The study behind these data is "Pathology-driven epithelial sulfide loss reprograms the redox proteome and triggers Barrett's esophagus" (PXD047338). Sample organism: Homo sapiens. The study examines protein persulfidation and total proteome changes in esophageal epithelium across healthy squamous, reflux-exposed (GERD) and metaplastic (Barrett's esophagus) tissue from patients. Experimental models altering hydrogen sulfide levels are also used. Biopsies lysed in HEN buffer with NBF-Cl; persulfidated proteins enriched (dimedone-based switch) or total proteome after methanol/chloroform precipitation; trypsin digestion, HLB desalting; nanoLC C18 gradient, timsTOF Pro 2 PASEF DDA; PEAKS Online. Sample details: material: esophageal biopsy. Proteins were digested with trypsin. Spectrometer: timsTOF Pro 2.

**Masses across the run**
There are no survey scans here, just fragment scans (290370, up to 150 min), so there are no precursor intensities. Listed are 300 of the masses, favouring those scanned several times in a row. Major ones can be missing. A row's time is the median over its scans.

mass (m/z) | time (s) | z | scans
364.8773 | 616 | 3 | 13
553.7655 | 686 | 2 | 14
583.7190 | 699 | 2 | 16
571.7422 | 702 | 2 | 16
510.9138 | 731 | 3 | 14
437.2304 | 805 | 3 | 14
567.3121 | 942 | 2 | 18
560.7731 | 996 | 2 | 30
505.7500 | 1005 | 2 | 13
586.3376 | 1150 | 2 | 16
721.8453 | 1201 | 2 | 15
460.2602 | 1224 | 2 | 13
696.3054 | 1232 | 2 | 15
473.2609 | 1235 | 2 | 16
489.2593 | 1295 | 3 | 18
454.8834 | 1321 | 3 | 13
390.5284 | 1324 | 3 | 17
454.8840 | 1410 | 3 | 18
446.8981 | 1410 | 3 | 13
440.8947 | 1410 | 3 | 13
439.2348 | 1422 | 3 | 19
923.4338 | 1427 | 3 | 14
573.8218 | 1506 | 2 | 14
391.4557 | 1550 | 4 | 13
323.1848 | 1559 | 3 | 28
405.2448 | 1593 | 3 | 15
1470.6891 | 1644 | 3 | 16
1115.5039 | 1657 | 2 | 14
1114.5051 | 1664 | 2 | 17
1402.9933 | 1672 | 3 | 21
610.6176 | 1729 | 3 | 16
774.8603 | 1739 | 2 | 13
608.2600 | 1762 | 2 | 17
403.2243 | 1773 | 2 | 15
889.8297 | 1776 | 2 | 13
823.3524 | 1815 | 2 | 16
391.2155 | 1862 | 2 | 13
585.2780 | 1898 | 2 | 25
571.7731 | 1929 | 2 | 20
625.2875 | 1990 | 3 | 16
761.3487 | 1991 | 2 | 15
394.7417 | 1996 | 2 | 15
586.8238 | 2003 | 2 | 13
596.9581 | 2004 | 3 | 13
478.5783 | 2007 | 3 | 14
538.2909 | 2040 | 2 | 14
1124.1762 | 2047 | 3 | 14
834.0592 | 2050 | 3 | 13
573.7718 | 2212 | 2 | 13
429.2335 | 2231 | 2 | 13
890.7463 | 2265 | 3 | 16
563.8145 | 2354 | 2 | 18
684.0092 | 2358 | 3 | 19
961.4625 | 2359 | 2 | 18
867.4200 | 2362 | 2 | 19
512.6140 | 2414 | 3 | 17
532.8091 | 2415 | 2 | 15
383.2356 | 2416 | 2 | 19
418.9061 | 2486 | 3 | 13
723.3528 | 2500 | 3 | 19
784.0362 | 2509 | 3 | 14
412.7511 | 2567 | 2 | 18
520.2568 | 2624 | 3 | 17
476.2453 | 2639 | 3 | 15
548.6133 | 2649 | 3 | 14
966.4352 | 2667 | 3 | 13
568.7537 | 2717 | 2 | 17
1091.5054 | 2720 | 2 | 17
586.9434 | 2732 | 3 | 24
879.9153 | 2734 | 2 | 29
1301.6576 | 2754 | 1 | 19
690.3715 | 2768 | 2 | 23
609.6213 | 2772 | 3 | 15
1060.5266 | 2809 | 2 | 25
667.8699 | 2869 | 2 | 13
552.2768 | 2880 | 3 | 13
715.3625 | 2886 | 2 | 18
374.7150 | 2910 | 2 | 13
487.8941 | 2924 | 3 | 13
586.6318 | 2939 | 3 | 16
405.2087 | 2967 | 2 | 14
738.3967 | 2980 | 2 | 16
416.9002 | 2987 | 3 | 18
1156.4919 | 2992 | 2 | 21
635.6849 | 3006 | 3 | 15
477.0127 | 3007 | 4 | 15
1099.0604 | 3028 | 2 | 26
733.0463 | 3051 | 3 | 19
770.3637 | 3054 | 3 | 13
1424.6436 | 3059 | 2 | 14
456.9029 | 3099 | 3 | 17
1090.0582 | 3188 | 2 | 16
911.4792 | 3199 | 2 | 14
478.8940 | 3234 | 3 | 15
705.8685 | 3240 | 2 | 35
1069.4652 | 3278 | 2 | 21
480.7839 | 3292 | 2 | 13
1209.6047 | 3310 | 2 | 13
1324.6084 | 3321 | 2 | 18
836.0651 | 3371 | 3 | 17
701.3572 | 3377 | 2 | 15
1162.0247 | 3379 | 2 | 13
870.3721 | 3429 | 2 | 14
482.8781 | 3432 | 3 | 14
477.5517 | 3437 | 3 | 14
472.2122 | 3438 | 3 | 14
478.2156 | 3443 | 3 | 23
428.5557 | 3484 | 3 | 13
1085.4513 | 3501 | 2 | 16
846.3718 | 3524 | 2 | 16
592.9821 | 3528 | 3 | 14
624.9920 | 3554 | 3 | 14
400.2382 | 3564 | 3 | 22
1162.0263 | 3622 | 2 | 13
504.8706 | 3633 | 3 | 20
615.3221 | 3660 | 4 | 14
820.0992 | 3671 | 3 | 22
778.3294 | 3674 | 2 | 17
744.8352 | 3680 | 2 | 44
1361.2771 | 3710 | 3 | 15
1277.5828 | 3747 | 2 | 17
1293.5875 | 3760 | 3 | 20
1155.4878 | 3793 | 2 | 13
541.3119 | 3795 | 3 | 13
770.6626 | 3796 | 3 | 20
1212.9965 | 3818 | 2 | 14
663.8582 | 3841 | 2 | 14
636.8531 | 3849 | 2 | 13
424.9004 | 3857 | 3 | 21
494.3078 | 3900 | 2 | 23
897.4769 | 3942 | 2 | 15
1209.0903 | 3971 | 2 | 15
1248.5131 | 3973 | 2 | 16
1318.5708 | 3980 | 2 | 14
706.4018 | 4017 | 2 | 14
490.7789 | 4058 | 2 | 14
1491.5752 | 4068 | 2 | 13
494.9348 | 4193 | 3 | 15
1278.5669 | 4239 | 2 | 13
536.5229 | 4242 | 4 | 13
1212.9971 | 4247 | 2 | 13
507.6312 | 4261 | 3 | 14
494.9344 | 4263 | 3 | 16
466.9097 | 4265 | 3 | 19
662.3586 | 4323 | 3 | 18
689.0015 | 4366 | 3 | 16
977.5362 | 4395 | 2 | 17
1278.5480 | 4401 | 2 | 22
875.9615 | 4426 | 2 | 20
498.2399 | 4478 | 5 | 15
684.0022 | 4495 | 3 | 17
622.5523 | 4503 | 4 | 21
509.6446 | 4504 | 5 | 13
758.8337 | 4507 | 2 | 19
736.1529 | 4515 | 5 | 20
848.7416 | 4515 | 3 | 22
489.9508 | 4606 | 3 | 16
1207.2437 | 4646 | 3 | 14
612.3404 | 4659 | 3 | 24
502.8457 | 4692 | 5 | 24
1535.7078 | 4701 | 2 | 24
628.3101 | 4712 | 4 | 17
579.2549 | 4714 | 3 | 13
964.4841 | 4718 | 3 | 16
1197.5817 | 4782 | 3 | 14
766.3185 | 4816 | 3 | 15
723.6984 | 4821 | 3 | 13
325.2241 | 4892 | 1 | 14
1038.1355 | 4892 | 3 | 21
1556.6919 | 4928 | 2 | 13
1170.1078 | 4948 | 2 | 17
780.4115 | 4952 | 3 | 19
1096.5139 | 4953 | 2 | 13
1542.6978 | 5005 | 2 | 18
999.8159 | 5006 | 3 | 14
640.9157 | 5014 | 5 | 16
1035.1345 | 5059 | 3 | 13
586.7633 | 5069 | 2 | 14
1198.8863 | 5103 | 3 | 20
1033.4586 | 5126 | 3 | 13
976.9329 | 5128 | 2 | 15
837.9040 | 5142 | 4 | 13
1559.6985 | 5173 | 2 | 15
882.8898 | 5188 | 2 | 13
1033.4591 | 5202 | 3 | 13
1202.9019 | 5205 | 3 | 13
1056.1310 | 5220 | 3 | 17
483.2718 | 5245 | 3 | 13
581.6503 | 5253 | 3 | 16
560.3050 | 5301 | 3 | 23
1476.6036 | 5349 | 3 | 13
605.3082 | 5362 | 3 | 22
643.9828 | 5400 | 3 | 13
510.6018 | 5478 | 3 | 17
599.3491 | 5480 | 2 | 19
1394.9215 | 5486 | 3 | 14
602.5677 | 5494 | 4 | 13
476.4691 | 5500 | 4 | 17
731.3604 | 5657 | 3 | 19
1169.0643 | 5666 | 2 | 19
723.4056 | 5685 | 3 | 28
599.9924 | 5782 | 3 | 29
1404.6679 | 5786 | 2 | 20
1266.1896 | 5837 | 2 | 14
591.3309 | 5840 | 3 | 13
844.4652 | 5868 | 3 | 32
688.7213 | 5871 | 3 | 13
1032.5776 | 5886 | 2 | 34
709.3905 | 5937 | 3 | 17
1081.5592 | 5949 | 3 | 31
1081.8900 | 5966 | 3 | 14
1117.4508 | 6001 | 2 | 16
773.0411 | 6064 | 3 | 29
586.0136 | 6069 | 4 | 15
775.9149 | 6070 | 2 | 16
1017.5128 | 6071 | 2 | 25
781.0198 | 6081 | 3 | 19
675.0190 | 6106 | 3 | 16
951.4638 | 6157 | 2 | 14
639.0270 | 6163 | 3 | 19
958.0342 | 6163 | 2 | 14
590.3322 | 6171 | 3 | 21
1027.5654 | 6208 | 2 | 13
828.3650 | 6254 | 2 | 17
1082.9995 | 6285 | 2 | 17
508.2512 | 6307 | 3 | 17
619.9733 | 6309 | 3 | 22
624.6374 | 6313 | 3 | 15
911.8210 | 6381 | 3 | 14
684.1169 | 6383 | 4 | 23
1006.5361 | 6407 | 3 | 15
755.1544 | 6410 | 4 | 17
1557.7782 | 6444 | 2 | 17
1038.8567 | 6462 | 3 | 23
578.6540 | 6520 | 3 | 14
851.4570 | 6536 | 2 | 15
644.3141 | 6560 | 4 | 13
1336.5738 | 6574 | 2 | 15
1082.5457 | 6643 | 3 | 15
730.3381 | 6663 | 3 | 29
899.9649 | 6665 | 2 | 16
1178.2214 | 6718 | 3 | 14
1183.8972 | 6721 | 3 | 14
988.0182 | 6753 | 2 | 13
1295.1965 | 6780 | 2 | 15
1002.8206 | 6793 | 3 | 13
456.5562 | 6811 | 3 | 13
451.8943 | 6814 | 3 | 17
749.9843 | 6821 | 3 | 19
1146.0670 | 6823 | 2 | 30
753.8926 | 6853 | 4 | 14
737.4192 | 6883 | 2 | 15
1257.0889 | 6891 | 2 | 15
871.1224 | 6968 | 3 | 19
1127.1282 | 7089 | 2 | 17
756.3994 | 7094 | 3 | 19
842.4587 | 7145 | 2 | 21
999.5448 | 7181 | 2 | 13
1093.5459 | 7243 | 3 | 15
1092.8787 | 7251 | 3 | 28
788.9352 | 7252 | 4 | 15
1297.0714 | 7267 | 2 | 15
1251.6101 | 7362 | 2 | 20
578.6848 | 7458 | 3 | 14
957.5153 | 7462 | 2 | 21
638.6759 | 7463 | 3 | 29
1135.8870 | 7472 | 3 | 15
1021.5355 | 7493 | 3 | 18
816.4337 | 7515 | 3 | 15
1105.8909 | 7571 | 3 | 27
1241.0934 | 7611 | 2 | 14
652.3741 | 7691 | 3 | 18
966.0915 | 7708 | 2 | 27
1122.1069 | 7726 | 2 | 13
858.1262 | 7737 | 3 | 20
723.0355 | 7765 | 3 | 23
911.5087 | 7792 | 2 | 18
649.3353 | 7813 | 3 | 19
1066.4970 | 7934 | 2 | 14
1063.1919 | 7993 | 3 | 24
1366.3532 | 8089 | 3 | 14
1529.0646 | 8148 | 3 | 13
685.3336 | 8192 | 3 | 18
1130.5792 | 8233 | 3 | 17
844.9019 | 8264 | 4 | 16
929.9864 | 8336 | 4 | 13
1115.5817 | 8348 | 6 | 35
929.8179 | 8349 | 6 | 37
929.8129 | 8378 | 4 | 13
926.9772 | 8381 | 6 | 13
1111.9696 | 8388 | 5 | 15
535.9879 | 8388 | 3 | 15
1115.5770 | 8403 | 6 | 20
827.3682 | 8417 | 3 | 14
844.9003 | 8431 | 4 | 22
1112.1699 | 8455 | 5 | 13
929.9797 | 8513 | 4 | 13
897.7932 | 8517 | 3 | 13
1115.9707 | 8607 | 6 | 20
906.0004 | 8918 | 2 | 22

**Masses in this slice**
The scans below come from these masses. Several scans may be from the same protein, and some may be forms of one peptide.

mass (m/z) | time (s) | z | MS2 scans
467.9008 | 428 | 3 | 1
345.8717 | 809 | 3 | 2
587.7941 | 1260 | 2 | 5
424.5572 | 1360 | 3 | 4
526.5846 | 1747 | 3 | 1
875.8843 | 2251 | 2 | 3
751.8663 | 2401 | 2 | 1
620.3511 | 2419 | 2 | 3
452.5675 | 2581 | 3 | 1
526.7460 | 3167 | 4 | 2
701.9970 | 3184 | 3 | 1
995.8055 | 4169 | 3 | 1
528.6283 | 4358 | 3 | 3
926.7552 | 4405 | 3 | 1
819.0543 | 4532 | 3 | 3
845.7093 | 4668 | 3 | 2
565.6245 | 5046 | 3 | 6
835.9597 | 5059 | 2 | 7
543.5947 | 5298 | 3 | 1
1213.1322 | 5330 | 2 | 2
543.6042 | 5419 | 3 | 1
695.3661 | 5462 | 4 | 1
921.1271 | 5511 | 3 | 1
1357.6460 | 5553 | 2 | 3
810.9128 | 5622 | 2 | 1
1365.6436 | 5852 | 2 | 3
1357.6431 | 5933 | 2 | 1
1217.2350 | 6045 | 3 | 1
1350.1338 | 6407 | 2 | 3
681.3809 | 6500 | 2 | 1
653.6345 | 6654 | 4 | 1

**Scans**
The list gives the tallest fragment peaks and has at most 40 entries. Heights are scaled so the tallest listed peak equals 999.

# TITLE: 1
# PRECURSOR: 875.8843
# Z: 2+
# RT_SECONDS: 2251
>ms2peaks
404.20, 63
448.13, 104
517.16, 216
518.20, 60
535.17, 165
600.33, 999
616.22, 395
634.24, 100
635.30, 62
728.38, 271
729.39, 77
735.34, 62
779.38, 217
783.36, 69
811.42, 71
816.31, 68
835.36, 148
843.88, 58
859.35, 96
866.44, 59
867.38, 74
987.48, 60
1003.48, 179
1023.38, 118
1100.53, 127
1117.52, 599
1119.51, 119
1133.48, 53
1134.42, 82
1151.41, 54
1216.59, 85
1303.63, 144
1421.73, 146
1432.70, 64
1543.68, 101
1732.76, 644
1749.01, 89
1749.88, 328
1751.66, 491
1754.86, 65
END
Putative IDs:
  [+42.0106]-M[+15.9949]EESVNQM[+15.9949]QPLNEK [99%]
Interpreted peaks:
m/z 600.33: y5
m/z 1003.48: y8
m/z 1117.52: y9
m/z 1216.59: y10
m/z 1303.63: y11
m/z 1432.70: y12
m/z 448.13: b3
m/z 535.17: b4
m/z 634.24: b5
m/z 1023.38: b8
m/z 1543.68: y13-H2O
m/z 517.16: b4-H2O
m/z 616.22: b5-H2O
m/z 1134.42: b9-NH3
m/z 843.88: parent-CH4SO^2
m/z 867.38: parent-NH3^2

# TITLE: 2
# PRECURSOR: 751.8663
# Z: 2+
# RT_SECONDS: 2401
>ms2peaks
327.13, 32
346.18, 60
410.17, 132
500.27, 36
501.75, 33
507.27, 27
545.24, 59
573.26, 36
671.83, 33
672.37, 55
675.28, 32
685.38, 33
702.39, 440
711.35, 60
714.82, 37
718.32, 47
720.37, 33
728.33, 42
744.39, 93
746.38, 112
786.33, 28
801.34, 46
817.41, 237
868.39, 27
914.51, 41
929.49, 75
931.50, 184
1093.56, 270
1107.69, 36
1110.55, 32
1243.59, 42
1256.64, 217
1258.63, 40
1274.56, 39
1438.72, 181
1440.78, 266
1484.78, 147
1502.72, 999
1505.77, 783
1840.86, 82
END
Putative IDs:
  M[+15.9949]VYYLDPSSQKR [90%]
Interpreted peaks:
m/z 702.39: y6
m/z 817.41: y7
m/z 1093.56: y9
m/z 1256.64: y10
m/z 410.17: b3
m/z 801.34: b6
m/z 685.38: y6-NH3
m/z 1502.72: parent

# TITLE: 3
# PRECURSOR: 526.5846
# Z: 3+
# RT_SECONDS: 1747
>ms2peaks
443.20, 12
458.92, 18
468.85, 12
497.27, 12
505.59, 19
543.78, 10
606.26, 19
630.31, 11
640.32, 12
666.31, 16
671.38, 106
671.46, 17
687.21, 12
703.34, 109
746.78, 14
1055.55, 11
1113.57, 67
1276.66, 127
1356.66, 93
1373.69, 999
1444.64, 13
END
Putative IDs:
  GM[+15.9949]PYGGRGDPVNVSR [90%]
Interpreted peaks:
m/z 671.38: y6
m/z 1113.57: y11
m/z 1276.66: y12
m/z 1373.69: y13
m/z 630.31: y12-NH3^2
m/z 1356.66: y13-NH3

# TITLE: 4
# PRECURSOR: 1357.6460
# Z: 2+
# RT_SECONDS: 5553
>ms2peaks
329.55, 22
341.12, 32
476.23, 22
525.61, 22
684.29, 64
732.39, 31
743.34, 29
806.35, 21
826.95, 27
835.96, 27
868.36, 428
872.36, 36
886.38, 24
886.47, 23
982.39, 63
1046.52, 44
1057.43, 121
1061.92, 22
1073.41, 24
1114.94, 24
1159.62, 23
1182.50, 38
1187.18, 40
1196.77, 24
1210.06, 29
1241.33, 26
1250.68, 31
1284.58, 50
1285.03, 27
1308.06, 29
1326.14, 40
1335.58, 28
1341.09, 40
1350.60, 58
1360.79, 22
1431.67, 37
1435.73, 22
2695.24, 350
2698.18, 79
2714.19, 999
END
Putative IDs:
  VISAM[+15.9949]VNSLDDNGVLIGNW[+15.9949]SGDYSR [40%]
Interpreted peaks:
m/z 684.29: y6
m/z 886.38: y7
m/z 1057.43: y9
m/z 1046.52: b10
m/z 1431.67: b14
m/z 868.36: y7-H2O
m/z 982.39: y8-H2O

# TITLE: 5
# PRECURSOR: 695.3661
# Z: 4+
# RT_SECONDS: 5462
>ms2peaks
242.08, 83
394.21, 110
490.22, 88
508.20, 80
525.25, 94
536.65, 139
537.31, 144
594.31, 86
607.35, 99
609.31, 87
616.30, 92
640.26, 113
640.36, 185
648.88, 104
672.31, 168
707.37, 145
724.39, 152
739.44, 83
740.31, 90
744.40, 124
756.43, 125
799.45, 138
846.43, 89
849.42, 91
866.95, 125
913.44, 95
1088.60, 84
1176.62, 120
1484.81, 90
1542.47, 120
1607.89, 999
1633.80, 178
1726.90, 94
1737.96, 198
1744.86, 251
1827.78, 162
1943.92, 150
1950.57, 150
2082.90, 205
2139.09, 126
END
Putative IDs:
  AQVEIVTDGEEPAEM[+15.9949]IQVLGPKPALK [60%]
Interpreted peaks:
m/z 1607.89: y15
m/z 536.65: y15^3
m/z 2139.09: y20
m/z 640.36: b6
m/z 724.39: b7-NH3

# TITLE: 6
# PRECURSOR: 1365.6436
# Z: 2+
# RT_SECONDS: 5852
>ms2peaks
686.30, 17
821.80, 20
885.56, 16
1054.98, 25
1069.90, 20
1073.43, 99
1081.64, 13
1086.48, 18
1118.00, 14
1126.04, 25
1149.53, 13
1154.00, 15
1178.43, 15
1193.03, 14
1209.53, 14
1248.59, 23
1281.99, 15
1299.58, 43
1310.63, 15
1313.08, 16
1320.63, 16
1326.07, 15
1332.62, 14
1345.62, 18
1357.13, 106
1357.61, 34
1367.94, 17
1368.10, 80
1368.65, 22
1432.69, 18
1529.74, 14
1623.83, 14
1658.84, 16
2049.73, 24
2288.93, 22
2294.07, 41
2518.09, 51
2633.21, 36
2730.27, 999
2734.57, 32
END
Putative IDs:
  VISAM[+15.9949]VNSLDDNGVLIGNW[+31.9898]SGDYSR [35%]
Interpreted peaks:
m/z 1073.43: y9
m/z 1299.58: y11
m/z 2518.09: y23
m/z 1332.62: b13
m/z 1357.13: parent-NH3^2
m/z 2730.27: parent

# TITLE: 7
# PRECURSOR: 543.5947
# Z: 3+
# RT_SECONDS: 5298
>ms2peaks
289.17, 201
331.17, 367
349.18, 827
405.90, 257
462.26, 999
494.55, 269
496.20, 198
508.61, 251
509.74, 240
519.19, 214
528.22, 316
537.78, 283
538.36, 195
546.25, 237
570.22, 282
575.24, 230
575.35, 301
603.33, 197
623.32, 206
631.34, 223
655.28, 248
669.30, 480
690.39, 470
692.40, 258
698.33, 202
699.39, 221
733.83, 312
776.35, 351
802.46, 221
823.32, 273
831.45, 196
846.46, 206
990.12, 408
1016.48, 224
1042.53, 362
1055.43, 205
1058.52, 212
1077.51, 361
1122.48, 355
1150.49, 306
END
Putative IDs:
  EGM[+15.9949]LVVNGVDLLSSR + an aluminium ion in place of three protons (+23.958 Da) (site open) [90%]
Interpreted peaks:
m/z 349.18: y3
m/z 462.26: y4
m/z 575.35: y5
m/z 690.39: y6
m/z 846.46: y8
m/z 570.22: b5
m/z 669.30: b6
m/z 331.17: y3-H2O
m/z 823.32: b8-NH3
m/z 1150.49: b11-NH3

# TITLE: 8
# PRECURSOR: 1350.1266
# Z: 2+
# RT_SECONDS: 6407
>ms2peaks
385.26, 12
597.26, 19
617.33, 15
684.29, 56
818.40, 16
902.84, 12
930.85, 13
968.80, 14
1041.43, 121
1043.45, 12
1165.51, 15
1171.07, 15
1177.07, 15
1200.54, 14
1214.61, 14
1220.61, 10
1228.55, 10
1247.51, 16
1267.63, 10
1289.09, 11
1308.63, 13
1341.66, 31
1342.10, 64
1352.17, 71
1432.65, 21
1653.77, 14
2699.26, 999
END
Putative IDs:
  VISAM[+15.9949]VNSLDDN[+0.9840]GVLIGNWSGDYSR [75%]
Interpreted peaks:
m/z 597.26: y5
m/z 684.29: y6
m/z 1041.43: y9
m/z 1267.63: y11
m/z 1653.77: y15
m/z 1200.54: y22^2
m/z 617.33: b6
m/z 818.40: b8
m/z 1432.65: b14
m/z 2699.26: parent

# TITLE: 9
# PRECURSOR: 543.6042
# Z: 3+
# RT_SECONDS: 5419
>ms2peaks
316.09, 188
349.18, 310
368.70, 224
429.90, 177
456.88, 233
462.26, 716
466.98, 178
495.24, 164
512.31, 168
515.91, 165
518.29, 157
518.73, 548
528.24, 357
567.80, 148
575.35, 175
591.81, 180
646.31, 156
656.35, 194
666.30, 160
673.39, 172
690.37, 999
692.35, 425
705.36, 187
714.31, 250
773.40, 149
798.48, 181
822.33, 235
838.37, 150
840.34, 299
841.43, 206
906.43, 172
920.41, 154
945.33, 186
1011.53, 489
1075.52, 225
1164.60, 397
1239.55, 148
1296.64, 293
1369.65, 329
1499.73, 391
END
Putative IDs: no reliable match

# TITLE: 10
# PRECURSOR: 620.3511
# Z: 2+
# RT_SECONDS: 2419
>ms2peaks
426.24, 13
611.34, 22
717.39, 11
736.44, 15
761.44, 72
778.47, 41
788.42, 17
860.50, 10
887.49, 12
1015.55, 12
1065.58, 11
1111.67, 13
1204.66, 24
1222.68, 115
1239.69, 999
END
Putative IDs:
  QSFVPVRPGPR [90%]
Interpreted peaks:
m/z 426.24: y4
m/z 778.47: y7
m/z 1065.58: b10
m/z 761.44: y7-NH3
m/z 860.50: y8-NH3
m/z 611.34: parent-H2O^2
m/z 1239.69: parent

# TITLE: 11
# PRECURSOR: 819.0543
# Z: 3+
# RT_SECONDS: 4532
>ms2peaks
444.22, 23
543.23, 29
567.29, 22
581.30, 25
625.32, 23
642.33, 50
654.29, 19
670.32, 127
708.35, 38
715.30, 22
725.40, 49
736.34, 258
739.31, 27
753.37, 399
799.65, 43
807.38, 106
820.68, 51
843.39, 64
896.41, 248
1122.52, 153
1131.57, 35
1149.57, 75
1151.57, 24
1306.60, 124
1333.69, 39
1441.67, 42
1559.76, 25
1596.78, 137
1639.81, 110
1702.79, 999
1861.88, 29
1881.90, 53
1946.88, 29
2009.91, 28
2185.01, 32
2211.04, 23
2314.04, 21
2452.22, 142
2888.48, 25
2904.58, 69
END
Putative IDs:
  WGGNPLQPPTTPSPEPEPEPDGR [90%]
Interpreted peaks:
m/z 444.22: y4
m/z 670.32: y6
m/z 896.41: y8
m/z 1122.52: y10
m/z 1306.60: y12
m/z 1702.79: y16
m/z 625.32: b6
m/z 753.37: b7
m/z 1149.57: b11
m/z 1559.76: b15
m/z 843.39: y16-NH3^2
m/z 736.34: b7-NH3
m/z 1131.57: b11-H2O
m/z 581.30: internal PPTTPS

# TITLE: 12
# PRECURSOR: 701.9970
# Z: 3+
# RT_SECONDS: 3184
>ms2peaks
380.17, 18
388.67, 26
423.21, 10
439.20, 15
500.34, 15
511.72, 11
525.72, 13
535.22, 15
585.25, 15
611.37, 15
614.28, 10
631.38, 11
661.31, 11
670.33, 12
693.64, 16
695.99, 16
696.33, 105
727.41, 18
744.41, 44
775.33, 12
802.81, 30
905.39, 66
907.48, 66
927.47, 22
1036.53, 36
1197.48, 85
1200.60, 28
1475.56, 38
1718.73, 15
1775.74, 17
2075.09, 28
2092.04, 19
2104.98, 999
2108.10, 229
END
Putative IDs:
  REHHTDEYEYDELIVR [99%]
Interpreted peaks:
m/z 500.34: y4
m/z 744.41: y6
m/z 907.48: y7
m/z 1036.53: y8
m/z 423.21: b3
m/z 661.31: b5
m/z 388.67: b6^2
m/z 905.39: b7
m/z 1197.48: b9
m/z 1475.56: b11
m/z 802.81: b12^2
m/z 611.37: y5-H2O
m/z 727.41: y6-NH3
m/z 380.17: b6-NH3^2
m/z 525.72: b8-H2O^2
m/z 695.99: parent-H2O^3
m/z 696.33: parent-NH3^3

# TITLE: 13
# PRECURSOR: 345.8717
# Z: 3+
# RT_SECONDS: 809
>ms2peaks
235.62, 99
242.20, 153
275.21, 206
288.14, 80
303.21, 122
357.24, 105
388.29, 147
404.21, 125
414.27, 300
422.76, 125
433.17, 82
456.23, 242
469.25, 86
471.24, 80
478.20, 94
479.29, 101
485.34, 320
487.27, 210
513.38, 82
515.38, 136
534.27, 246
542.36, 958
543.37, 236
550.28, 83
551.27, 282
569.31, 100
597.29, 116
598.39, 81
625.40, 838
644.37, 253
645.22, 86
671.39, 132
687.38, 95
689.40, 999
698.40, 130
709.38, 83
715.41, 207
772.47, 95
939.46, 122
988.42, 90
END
Putative IDs:
  KAFM[+15.9949]GPLKK [99%]
Interpreted peaks:
m/z 275.21: y2
m/z 388.29: y3
m/z 485.34: y4
m/z 542.36: y5
m/z 689.40: y6
m/z 551.27: b5
m/z 625.40: y6-CH4SO
m/z 487.27: b5-CH4SO

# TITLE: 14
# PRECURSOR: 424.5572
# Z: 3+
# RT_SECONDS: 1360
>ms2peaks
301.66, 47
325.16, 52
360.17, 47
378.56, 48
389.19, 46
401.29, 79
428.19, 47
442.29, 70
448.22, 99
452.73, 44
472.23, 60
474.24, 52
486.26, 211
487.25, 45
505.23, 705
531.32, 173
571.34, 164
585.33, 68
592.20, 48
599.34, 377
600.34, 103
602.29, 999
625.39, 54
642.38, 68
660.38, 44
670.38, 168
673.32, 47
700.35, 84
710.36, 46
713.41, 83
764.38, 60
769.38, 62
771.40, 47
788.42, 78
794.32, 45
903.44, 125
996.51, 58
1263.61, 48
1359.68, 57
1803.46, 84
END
Putative IDs:
  KEVELAPGASDR [90%]
Interpreted peaks:
m/z 448.22: y4
m/z 505.23: y5
m/z 602.29: y6
m/z 673.32: y7
m/z 486.26: b4
m/z 599.34: b5
m/z 670.38: b6
m/z 769.38: y8-NH3
m/z 996.51: y10-H2O
m/z 571.34: a5
m/z 642.38: a6

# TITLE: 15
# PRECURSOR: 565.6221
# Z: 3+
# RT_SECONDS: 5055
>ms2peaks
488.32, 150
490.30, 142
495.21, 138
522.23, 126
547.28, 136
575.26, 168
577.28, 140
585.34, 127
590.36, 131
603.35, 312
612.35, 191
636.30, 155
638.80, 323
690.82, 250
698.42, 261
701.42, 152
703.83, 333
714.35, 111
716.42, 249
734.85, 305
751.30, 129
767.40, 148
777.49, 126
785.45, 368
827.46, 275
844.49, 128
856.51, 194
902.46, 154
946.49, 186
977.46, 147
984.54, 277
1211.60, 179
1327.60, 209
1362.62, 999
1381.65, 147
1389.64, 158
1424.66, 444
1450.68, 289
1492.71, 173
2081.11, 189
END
Putative IDs:
  ILNVGDIGGNETVTLR plus an aluminium ion in place of three protons (+23.958 Da), site not determined [40%]
Interpreted peaks:
m/z 488.32: y4
m/z 946.49: y9
m/z 734.85: y14^2
m/z 636.30: b6
m/z 977.46: b10
m/z 1450.68: y14-H2O
m/z 1389.64: b14-H2O

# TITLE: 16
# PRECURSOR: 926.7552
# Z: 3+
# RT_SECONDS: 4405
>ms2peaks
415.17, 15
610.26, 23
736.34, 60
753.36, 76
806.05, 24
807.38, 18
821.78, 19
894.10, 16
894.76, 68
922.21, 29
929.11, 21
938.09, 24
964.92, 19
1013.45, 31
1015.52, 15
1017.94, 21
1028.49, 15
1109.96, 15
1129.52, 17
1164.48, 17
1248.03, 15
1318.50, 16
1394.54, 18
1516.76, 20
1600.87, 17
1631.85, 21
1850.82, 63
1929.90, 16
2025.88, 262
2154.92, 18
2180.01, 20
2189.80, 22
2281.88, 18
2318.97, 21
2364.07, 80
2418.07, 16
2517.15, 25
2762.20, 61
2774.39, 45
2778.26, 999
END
Putative IDs:
  WGGNPLQPPTTPSPEPEPEPDGRS[+79.9663]R [45%]
Interpreted peaks:
m/z 610.26: y10^2
m/z 964.92: y17^2
m/z 2025.88: y18
m/z 1013.45: y18^2
m/z 2364.07: y21
m/z 415.17: b4
m/z 753.36: b7
m/z 1028.49: y19-H3PO4^2
m/z 2517.15: y23-H2O
m/z 736.34: b7-NH3
m/z 894.10: parent-H3PO4^3
m/z 2778.26: parent

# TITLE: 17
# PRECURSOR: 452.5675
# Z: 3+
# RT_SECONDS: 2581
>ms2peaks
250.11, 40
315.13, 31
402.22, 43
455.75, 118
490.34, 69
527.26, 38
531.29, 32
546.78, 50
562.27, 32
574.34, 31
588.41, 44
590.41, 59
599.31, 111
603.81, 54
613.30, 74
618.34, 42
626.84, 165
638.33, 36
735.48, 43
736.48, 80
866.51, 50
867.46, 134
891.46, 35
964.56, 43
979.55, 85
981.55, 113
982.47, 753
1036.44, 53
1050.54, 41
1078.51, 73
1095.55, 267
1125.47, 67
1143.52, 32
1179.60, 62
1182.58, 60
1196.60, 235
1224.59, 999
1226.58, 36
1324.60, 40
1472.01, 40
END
Putative IDs:
  ASSRPRPDDLEI [99%]
Interpreted peaks:
m/z 599.31: y10^2
m/z 402.22: b4
m/z 867.46: b8
m/z 982.47: b9
m/z 1095.55: b10
m/z 1224.59: b11
m/z 1179.60: y10-H2O
m/z 638.33: b6-NH3
m/z 1078.51: b10-NH3
m/z 1196.60: a11

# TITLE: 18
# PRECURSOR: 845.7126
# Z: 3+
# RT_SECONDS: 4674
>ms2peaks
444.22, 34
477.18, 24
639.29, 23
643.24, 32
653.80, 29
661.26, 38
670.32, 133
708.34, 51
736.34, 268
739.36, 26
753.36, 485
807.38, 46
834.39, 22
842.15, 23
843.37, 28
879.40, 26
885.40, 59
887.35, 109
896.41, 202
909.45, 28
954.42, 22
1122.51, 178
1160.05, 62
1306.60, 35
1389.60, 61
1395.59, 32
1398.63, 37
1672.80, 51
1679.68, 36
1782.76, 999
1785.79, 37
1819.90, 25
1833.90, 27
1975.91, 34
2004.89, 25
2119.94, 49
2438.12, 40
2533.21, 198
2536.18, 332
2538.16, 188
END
Against scan 11, this peptide measures about 79.97 Da heavier. The peaks in common include that scan's b7, y4, y6, y8, y10 and y12. Shifted by that mass: scan 11's y16 to 1782.76.
Putative IDs:
  WGGNPLQPPTT[+79.9663]PSPEPEPEPDGR [70%]
  WGGNPLQPPT[+79.9663]TPSPEPEPEPDGR [15%]
The fragments leave the site open.
Interpreted peaks, assuming the first:
m/z 444.22: y4
m/z 670.32: y6
m/z 896.41: y8
m/z 1122.51: y10
m/z 1306.60: y12
m/z 653.80: y12^2
m/z 843.37: y15^2
m/z 1782.76: y16
m/z 753.36: b7
m/z 879.40: y8-NH3
m/z 1389.60: y13-H3PO4
m/z 736.34: b7-NH3
m/z 1395.59: b13-H2O

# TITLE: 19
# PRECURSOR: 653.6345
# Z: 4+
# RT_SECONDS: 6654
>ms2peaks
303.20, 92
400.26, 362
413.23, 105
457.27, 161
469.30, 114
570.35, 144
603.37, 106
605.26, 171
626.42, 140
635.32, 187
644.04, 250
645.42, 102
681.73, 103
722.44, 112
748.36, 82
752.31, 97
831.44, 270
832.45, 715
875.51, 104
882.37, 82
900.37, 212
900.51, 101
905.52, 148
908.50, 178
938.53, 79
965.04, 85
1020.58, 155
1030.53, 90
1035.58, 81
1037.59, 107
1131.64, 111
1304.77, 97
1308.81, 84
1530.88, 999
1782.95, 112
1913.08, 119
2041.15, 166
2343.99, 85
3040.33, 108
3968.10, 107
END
Putative IDs:
  ITLELLIGNNPEVGKGTHVIIPVGK [90%]
Interpreted peaks:
m/z 303.20: y3
m/z 400.26: y4
m/z 626.42: y6
m/z 603.37: y12^2
m/z 1530.88: y15
m/z 908.50: y18^2
m/z 965.04: y19^2
m/z 457.27: b4
m/z 570.35: b5
m/z 469.30: internal LELL

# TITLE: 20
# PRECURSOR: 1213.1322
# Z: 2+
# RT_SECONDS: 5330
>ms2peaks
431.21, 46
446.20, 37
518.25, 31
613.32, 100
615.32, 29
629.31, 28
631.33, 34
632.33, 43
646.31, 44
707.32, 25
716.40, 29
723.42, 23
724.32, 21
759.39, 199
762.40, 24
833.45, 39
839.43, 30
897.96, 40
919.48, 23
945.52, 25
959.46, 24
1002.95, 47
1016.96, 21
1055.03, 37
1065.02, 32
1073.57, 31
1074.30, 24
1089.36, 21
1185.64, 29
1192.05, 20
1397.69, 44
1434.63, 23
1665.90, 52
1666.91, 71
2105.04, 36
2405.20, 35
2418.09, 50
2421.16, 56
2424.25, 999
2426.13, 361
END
Putative IDs:
  TTDISIQPPSAQLEVQAGQVDVK as its M+1 isotope [90%]
Interpreted peaks:
m/z 716.40: y7
m/z 1185.64: y11
m/z 1665.90: y16
m/z 833.45: y16^2
m/z 431.21: b4
m/z 518.25: b5
m/z 631.33: b6
m/z 759.39: b7
m/z 945.52: y18-NH3^2
m/z 613.32: b6-H2O
m/z 632.33: b6+i
m/z 1666.91: y16+i

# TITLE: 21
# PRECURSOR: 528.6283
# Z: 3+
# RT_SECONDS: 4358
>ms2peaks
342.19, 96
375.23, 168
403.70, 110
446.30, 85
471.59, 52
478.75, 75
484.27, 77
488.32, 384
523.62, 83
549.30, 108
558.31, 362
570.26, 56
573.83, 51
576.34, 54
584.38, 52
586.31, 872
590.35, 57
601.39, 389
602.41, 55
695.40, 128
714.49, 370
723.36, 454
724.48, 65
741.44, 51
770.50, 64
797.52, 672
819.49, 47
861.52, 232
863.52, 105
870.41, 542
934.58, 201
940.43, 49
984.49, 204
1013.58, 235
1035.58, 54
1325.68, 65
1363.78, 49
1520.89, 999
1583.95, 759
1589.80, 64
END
Putative IDs:
  RGQPFHM[+15.9949]LLLLSR [99%]
Interpreted peaks:
m/z 375.23: y3
m/z 488.32: y4
m/z 601.39: y5
m/z 714.49: y6
m/z 861.52: y7
m/z 342.19: b3
m/z 586.31: b5
m/z 723.36: b6
m/z 870.41: b7
m/z 584.38: y5-NH3
m/z 797.52: y7-CH4SO
m/z 1363.78: y12-CH4SO
m/z 558.31: a5

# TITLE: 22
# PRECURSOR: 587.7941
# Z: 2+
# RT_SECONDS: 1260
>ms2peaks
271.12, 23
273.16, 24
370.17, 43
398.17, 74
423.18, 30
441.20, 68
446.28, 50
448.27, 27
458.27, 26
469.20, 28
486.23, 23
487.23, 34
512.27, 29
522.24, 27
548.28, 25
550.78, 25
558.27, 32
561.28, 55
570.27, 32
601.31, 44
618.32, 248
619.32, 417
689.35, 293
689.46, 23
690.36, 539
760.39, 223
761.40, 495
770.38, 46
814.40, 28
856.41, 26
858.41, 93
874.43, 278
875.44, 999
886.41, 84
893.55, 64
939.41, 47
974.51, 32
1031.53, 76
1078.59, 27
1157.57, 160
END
Putative IDs:
  GSGVNAAGDGTIR [90%]
Interpreted peaks:
m/z 446.28: y4
m/z 618.32: y6
m/z 689.35: y7
m/z 760.39: y8
m/z 874.43: y9
m/z 486.23: b6
m/z 398.17: b5-NH3
m/z 469.20: b6-NH3

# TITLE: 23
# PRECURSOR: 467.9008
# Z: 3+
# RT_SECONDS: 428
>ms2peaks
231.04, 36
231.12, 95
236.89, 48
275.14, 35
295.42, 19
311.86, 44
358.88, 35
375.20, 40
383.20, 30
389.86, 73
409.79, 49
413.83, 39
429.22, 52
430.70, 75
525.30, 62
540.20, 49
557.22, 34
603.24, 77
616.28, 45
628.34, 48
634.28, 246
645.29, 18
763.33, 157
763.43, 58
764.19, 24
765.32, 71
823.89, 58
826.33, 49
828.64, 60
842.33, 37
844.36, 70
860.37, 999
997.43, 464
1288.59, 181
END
Putative IDs:
  LYKHPEGSDAER [99%]
Interpreted peaks:
m/z 375.20: y3
m/z 634.28: y6
m/z 763.33: y7
m/z 860.37: y8
m/z 430.70: y8^2
m/z 997.43: y9
m/z 1288.59: y11
m/z 616.28: y6-H2O
m/z 429.22: internal YKH
m/z 557.22: internal PEGSDA

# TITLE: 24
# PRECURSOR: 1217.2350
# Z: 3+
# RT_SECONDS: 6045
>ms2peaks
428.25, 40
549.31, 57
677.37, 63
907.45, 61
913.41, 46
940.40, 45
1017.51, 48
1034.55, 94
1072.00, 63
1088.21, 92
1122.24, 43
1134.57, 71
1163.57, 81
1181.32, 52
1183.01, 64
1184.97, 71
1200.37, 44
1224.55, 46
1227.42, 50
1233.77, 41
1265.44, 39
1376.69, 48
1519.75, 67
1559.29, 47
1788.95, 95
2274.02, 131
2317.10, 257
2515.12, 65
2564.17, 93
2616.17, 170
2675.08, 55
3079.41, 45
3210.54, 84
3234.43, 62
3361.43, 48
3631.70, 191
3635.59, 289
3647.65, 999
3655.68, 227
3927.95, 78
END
Putative IDs:
  QIYQQM[+15.9949]LLEGGVNQEDGPDQQQNLTEQFLNR [60%]
Interpreted peaks:
m/z 549.31: y4
m/z 677.37: y5
m/z 907.45: y7
m/z 1134.57: y9
m/z 2274.02: y19
m/z 2616.17: y23
m/z 1163.57: b9
m/z 1376.69: b12
m/z 1072.00: y18-NH3^2
m/z 1017.51: b8-NH3

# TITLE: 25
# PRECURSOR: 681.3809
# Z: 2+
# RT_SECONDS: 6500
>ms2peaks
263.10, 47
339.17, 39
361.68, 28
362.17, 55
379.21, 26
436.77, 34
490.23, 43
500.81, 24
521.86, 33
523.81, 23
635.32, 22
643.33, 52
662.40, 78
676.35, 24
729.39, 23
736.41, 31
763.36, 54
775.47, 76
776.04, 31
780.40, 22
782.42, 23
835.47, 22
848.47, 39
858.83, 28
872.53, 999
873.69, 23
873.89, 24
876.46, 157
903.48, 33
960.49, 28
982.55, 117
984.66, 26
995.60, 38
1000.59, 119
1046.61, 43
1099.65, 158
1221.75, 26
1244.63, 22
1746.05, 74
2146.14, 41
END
Putative IDs:
  VM[+31.9898]VQPINLIFR [90%]
Interpreted peaks:
m/z 662.40: y5
m/z 775.47: y6
m/z 872.53: y7
m/z 436.77: y7^2
m/z 1000.59: y8
m/z 1099.65: y9
m/z 263.10: b2
m/z 362.17: b3
m/z 490.23: b4

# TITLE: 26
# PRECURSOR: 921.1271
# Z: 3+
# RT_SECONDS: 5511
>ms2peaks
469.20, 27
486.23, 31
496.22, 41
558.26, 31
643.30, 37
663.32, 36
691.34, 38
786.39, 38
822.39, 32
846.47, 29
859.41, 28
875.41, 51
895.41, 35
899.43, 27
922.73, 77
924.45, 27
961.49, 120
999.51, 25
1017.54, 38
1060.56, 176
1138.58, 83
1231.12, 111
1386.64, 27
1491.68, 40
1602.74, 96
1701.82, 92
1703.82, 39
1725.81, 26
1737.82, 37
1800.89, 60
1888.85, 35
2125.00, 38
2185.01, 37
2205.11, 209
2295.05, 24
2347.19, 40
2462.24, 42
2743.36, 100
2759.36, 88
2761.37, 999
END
Against scan 22, the neutral mass is about 1586.79 Da heavier. Shared peaks include scan 22's b6. Shifted by that mass: that scan's y6 to 2205.11 (y21 here), y8 to 2347.19 (y23 here).
Putative IDs:
  GSGVNAAGDGTIREGM[+15.9949]LVVN[+0.9840]GVDLLSSR [90%]
Interpreted peaks:
m/z 846.47: y8
m/z 961.49: y9
m/z 1060.56: y10
m/z 2205.11: y21
m/z 1138.58: y22^2
m/z 2347.19: y23
m/z 1231.12: y24^2
m/z 486.23: b6
m/z 643.30: b14^2
m/z 1602.74: b17
m/z 1701.82: b18
m/z 1800.89: b19
m/z 469.20: b6-NH3
m/z 2761.37: parent

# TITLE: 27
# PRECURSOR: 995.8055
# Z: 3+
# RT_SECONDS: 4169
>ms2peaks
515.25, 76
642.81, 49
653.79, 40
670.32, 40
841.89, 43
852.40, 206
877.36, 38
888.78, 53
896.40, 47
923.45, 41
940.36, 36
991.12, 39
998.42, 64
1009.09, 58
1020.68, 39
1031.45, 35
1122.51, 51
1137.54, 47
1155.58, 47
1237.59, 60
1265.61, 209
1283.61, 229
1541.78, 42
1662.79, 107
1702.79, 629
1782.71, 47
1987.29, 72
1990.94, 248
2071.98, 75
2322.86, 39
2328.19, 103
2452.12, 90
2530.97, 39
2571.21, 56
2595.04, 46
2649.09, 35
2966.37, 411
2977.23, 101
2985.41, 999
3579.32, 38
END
Putative IDs:
  SDVGRW[+15.9949]GGNPLQPPTTPSPEPEPEPDGR [30%]
  SDVGRWGGNP[+15.9949]LQPPTTPSPEPEPEPDGR [5%]
The fragments leave the site open.
Interpreted peaks, assuming the first:
m/z 670.32: y6
m/z 896.40: y8
m/z 1122.51: y10
m/z 653.79: y12^2
m/z 1702.79: y16
m/z 515.25: b5
m/z 1283.61: b12
m/z 1137.54: b11-H2O
m/z 1265.61: b12-H2O
m/z 1662.79: b16-NH3
m/z 923.45: b18-H2O^2
m/z 2071.98: b20-H2O
m/z 2985.41: parent

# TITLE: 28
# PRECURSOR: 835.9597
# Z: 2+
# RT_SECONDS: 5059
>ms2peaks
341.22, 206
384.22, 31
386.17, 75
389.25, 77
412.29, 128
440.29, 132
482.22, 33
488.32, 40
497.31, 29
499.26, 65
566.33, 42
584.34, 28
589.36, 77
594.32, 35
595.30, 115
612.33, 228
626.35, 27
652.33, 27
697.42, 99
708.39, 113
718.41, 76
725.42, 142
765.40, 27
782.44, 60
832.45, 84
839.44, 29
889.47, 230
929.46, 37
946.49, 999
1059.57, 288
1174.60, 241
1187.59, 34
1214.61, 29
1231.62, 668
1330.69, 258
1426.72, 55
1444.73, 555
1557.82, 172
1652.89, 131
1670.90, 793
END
Putative IDs:
  ILNVGDIGGNETVTLR [99%]
Interpreted peaks:
m/z 389.25: y3
m/z 488.32: y4
m/z 589.36: y5
m/z 718.41: y6
m/z 832.45: y7
m/z 889.47: y8
m/z 946.49: y9
m/z 1059.57: y10
m/z 1174.60: y11
m/z 1231.62: y12
m/z 1330.69: y13
m/z 1444.73: y14
m/z 1557.82: y15
m/z 341.22: b3
m/z 440.29: b4
m/z 497.31: b5
m/z 612.33: b6
m/z 725.42: b7
m/z 782.44: b8
m/z 929.46: y9-NH3
m/z 1214.61: y12-NH3
m/z 1426.72: y14-H2O
m/z 594.32: b6-H2O
m/z 595.30: b6-NH3
m/z 708.39: b7-NH3
m/z 412.29: a4
m/z 584.34: a6
m/z 697.42: a7
m/z 1670.90: parent
m/z 384.22: internal LNVG
m/z 386.17: internal NVGD

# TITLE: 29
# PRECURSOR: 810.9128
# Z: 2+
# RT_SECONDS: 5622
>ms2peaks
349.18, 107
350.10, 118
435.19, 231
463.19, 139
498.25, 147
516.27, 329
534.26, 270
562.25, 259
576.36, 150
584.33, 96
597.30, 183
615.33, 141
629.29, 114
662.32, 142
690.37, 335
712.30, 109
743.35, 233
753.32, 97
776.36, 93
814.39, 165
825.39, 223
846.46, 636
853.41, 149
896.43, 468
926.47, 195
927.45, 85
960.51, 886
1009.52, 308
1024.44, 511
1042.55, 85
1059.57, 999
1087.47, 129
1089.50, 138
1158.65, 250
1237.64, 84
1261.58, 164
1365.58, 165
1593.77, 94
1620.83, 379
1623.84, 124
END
Putative IDs:
  EGM[+31.9898]LVVNGVDLLSSR [80%]
Interpreted peaks:
m/z 349.18: y3
m/z 690.37: y6
m/z 846.46: y8
m/z 960.51: y9
m/z 1059.57: y10
m/z 1158.65: y11
m/z 350.10: b3
m/z 463.19: b4
m/z 562.25: b5
m/z 1042.55: y10-NH3
m/z 814.39: b8-H2O
m/z 435.19: a4
m/z 534.26: a5
m/z 1620.83: parent

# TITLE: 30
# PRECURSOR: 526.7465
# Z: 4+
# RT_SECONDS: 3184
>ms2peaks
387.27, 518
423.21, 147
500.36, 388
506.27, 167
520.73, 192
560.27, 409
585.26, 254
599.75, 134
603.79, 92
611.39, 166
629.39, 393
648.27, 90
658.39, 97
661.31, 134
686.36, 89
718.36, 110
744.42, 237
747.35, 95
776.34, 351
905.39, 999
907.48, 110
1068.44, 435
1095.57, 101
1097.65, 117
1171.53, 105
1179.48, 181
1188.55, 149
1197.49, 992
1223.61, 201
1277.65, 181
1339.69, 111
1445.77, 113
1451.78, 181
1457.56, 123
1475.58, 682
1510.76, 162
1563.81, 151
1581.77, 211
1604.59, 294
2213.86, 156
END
Same neutral mass as scan 12, at another charge and at about the same time. The peaks in common include that scan's b3, b5, b7, b9, b11, y6 and y7.
Putative IDs:
  REHHTDEYEYDELIVR [99%]
Interpreted peaks:
m/z 387.27: y3
m/z 500.36: y4
m/z 629.39: y5
m/z 744.42: y6
m/z 907.48: y7
m/z 423.21: b3
m/z 560.27: b4
m/z 661.31: b5
m/z 776.34: b6
m/z 905.39: b7
m/z 1068.44: b8
m/z 1197.49: b9
m/z 1475.58: b11
m/z 1604.59: b12
m/z 611.39: y5-H2O
m/z 1179.48: b9-H2O
m/z 1457.56: b11-H2O

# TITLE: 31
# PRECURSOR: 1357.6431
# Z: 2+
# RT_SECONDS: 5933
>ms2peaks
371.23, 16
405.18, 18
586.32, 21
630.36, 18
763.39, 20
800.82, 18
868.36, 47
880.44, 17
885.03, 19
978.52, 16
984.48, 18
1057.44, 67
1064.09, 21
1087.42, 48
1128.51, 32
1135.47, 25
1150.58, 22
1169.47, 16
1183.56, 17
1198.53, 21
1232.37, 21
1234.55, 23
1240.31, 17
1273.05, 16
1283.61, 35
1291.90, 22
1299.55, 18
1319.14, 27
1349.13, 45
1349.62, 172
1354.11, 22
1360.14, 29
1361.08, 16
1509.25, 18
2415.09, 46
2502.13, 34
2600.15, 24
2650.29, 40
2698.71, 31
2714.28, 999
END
Putative IDs:
  VISAM[+15.9949]VNSLDDNGVLIGNW[+15.9949]SGDYSR [35%]
Interpreted peaks:
m/z 1057.44: y9
m/z 1283.61: y11
m/z 2415.09: y22
m/z 2502.13: y23
m/z 371.23: b4
m/z 868.36: y7-H2O
m/z 1349.13: parent-NH3^2
m/z 2714.28: parent

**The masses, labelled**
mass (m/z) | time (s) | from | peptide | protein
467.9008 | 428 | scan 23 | LYKHPEGSDAER | TGM1
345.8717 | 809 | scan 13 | KAFM[+15.9949]GPLKK | RPL3
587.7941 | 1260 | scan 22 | GSGVNAAGDGTIR | TGM1
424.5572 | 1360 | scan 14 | KEVELAPGASDR | TGM1
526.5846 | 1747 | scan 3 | GM[+15.9949]PYGGRGDPVNVSR | TGM1
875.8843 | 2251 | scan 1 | [+42.0106]-M[+15.9949]EESVNQM[+15.9949]QPLNEK | RO60
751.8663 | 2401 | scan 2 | M[+15.9949]VYYLDPSSQKR | NAA15
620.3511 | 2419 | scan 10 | QSFVPVRPGPR | TGM1
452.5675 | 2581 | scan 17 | ASSRPRPDDLEI | GJA1
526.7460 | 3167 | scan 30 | REHHTDEYEYDELIVR | TGM1
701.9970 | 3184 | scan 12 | REHHTDEYEYDELIVR | TGM1
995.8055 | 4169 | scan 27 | SDVGRW[+15.9949]GGNPLQPPTTPSPEPEPEPDGR (only a guess) | TGM1, if the peptide is right
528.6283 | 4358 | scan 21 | RGQPFHM[+15.9949]LLLLSR | TGM1
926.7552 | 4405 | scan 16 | WGGNPLQPPTTPSPEPEPEPDGRS[+79.9663]R (only a guess) | TGM1, if the peptide is right
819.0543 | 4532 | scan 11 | WGGNPLQPPTTPSPEPEPEPDGR | TGM1
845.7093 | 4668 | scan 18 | WGGNPLQPPTT[+79.9663]PSPEPEPEPDGR (site uncertain) | TGM1
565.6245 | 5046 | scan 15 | ILNVGDIGGNETVTLR with an aluminium ion in place of three protons (+23.958 Da) (unlocalised) (only a guess) | TGM1, if the peptide is right
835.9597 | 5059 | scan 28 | ILNVGDIGGNETVTLR | TGM1
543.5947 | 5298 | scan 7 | EGM[+15.9949]LVVNGVDLLSSR with an aluminium ion in place of three protons (+23.958 Da); the site is not settled | TGM1
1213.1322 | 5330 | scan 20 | TTDISIQPPSAQLEVQAGQVDVK as its M+1 isotope | AHNAK2
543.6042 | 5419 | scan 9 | no label | -
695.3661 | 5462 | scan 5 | AQVEIVTDGEEPAEM[+15.9949]IQVLGPKPALK (uncertain) | CAPG, if the peptide is right
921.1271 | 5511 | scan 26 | GSGVNAAGDGTIREGM[+15.9949]LVVN[+0.9840]GVDLLSSR | TGM1
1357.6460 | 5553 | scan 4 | VISAM[+15.9949]VNSLDDNGVLIGNW[+15.9949]SGDYSR (only a guess) | TGM1, if the peptide is right
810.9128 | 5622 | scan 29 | EGM[+31.9898]LVVNGVDLLSSR (uncertain) | TGM1, if the peptide is right
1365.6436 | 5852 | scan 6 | VISAM[+15.9949]VNSLDDNGVLIGNW[+31.9898]SGDYSR (only a guess) | TGM1, if the peptide is right
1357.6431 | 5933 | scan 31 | VISAM[+15.9949]VNSLDDNGVLIGNW[+15.9949]SGDYSR (only a guess) | TGM1, if the peptide is right
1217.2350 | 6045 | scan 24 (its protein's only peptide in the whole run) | QIYQQM[+15.9949]LLEGGVNQEDGPDQQQNLTEQFLNR (uncertain) | WDR47, if the peptide is right (rests on one peptide)
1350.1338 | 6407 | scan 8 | VISAM[+15.9949]VNSLDDN[+0.9840]GVLIGNWSGDYSR (uncertain) | TGM1, if the peptide is right
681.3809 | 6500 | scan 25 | VM[+31.9898]VQPINLIFR | SNRPE
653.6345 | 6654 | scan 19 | ITLELLIGNNPEVGKGTHVIIPVGK | TGM1

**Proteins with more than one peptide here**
- Scans 3, 7, 10, 11, 12, 14, 18, 19, 21, 22, 23, 26, 28 and 30: 12 peptides of Protein-glutamine gamma-glutamyltransferase K (TGM1, P22735). These scans cover residues 12-34, 94-121, 127-155, 163-187, 309-323, 543-554, 634-645 and 738-764 of its 817 residues. Scans 4, 6, 8, 15, 16, 27, 29 and 31 may belong here too.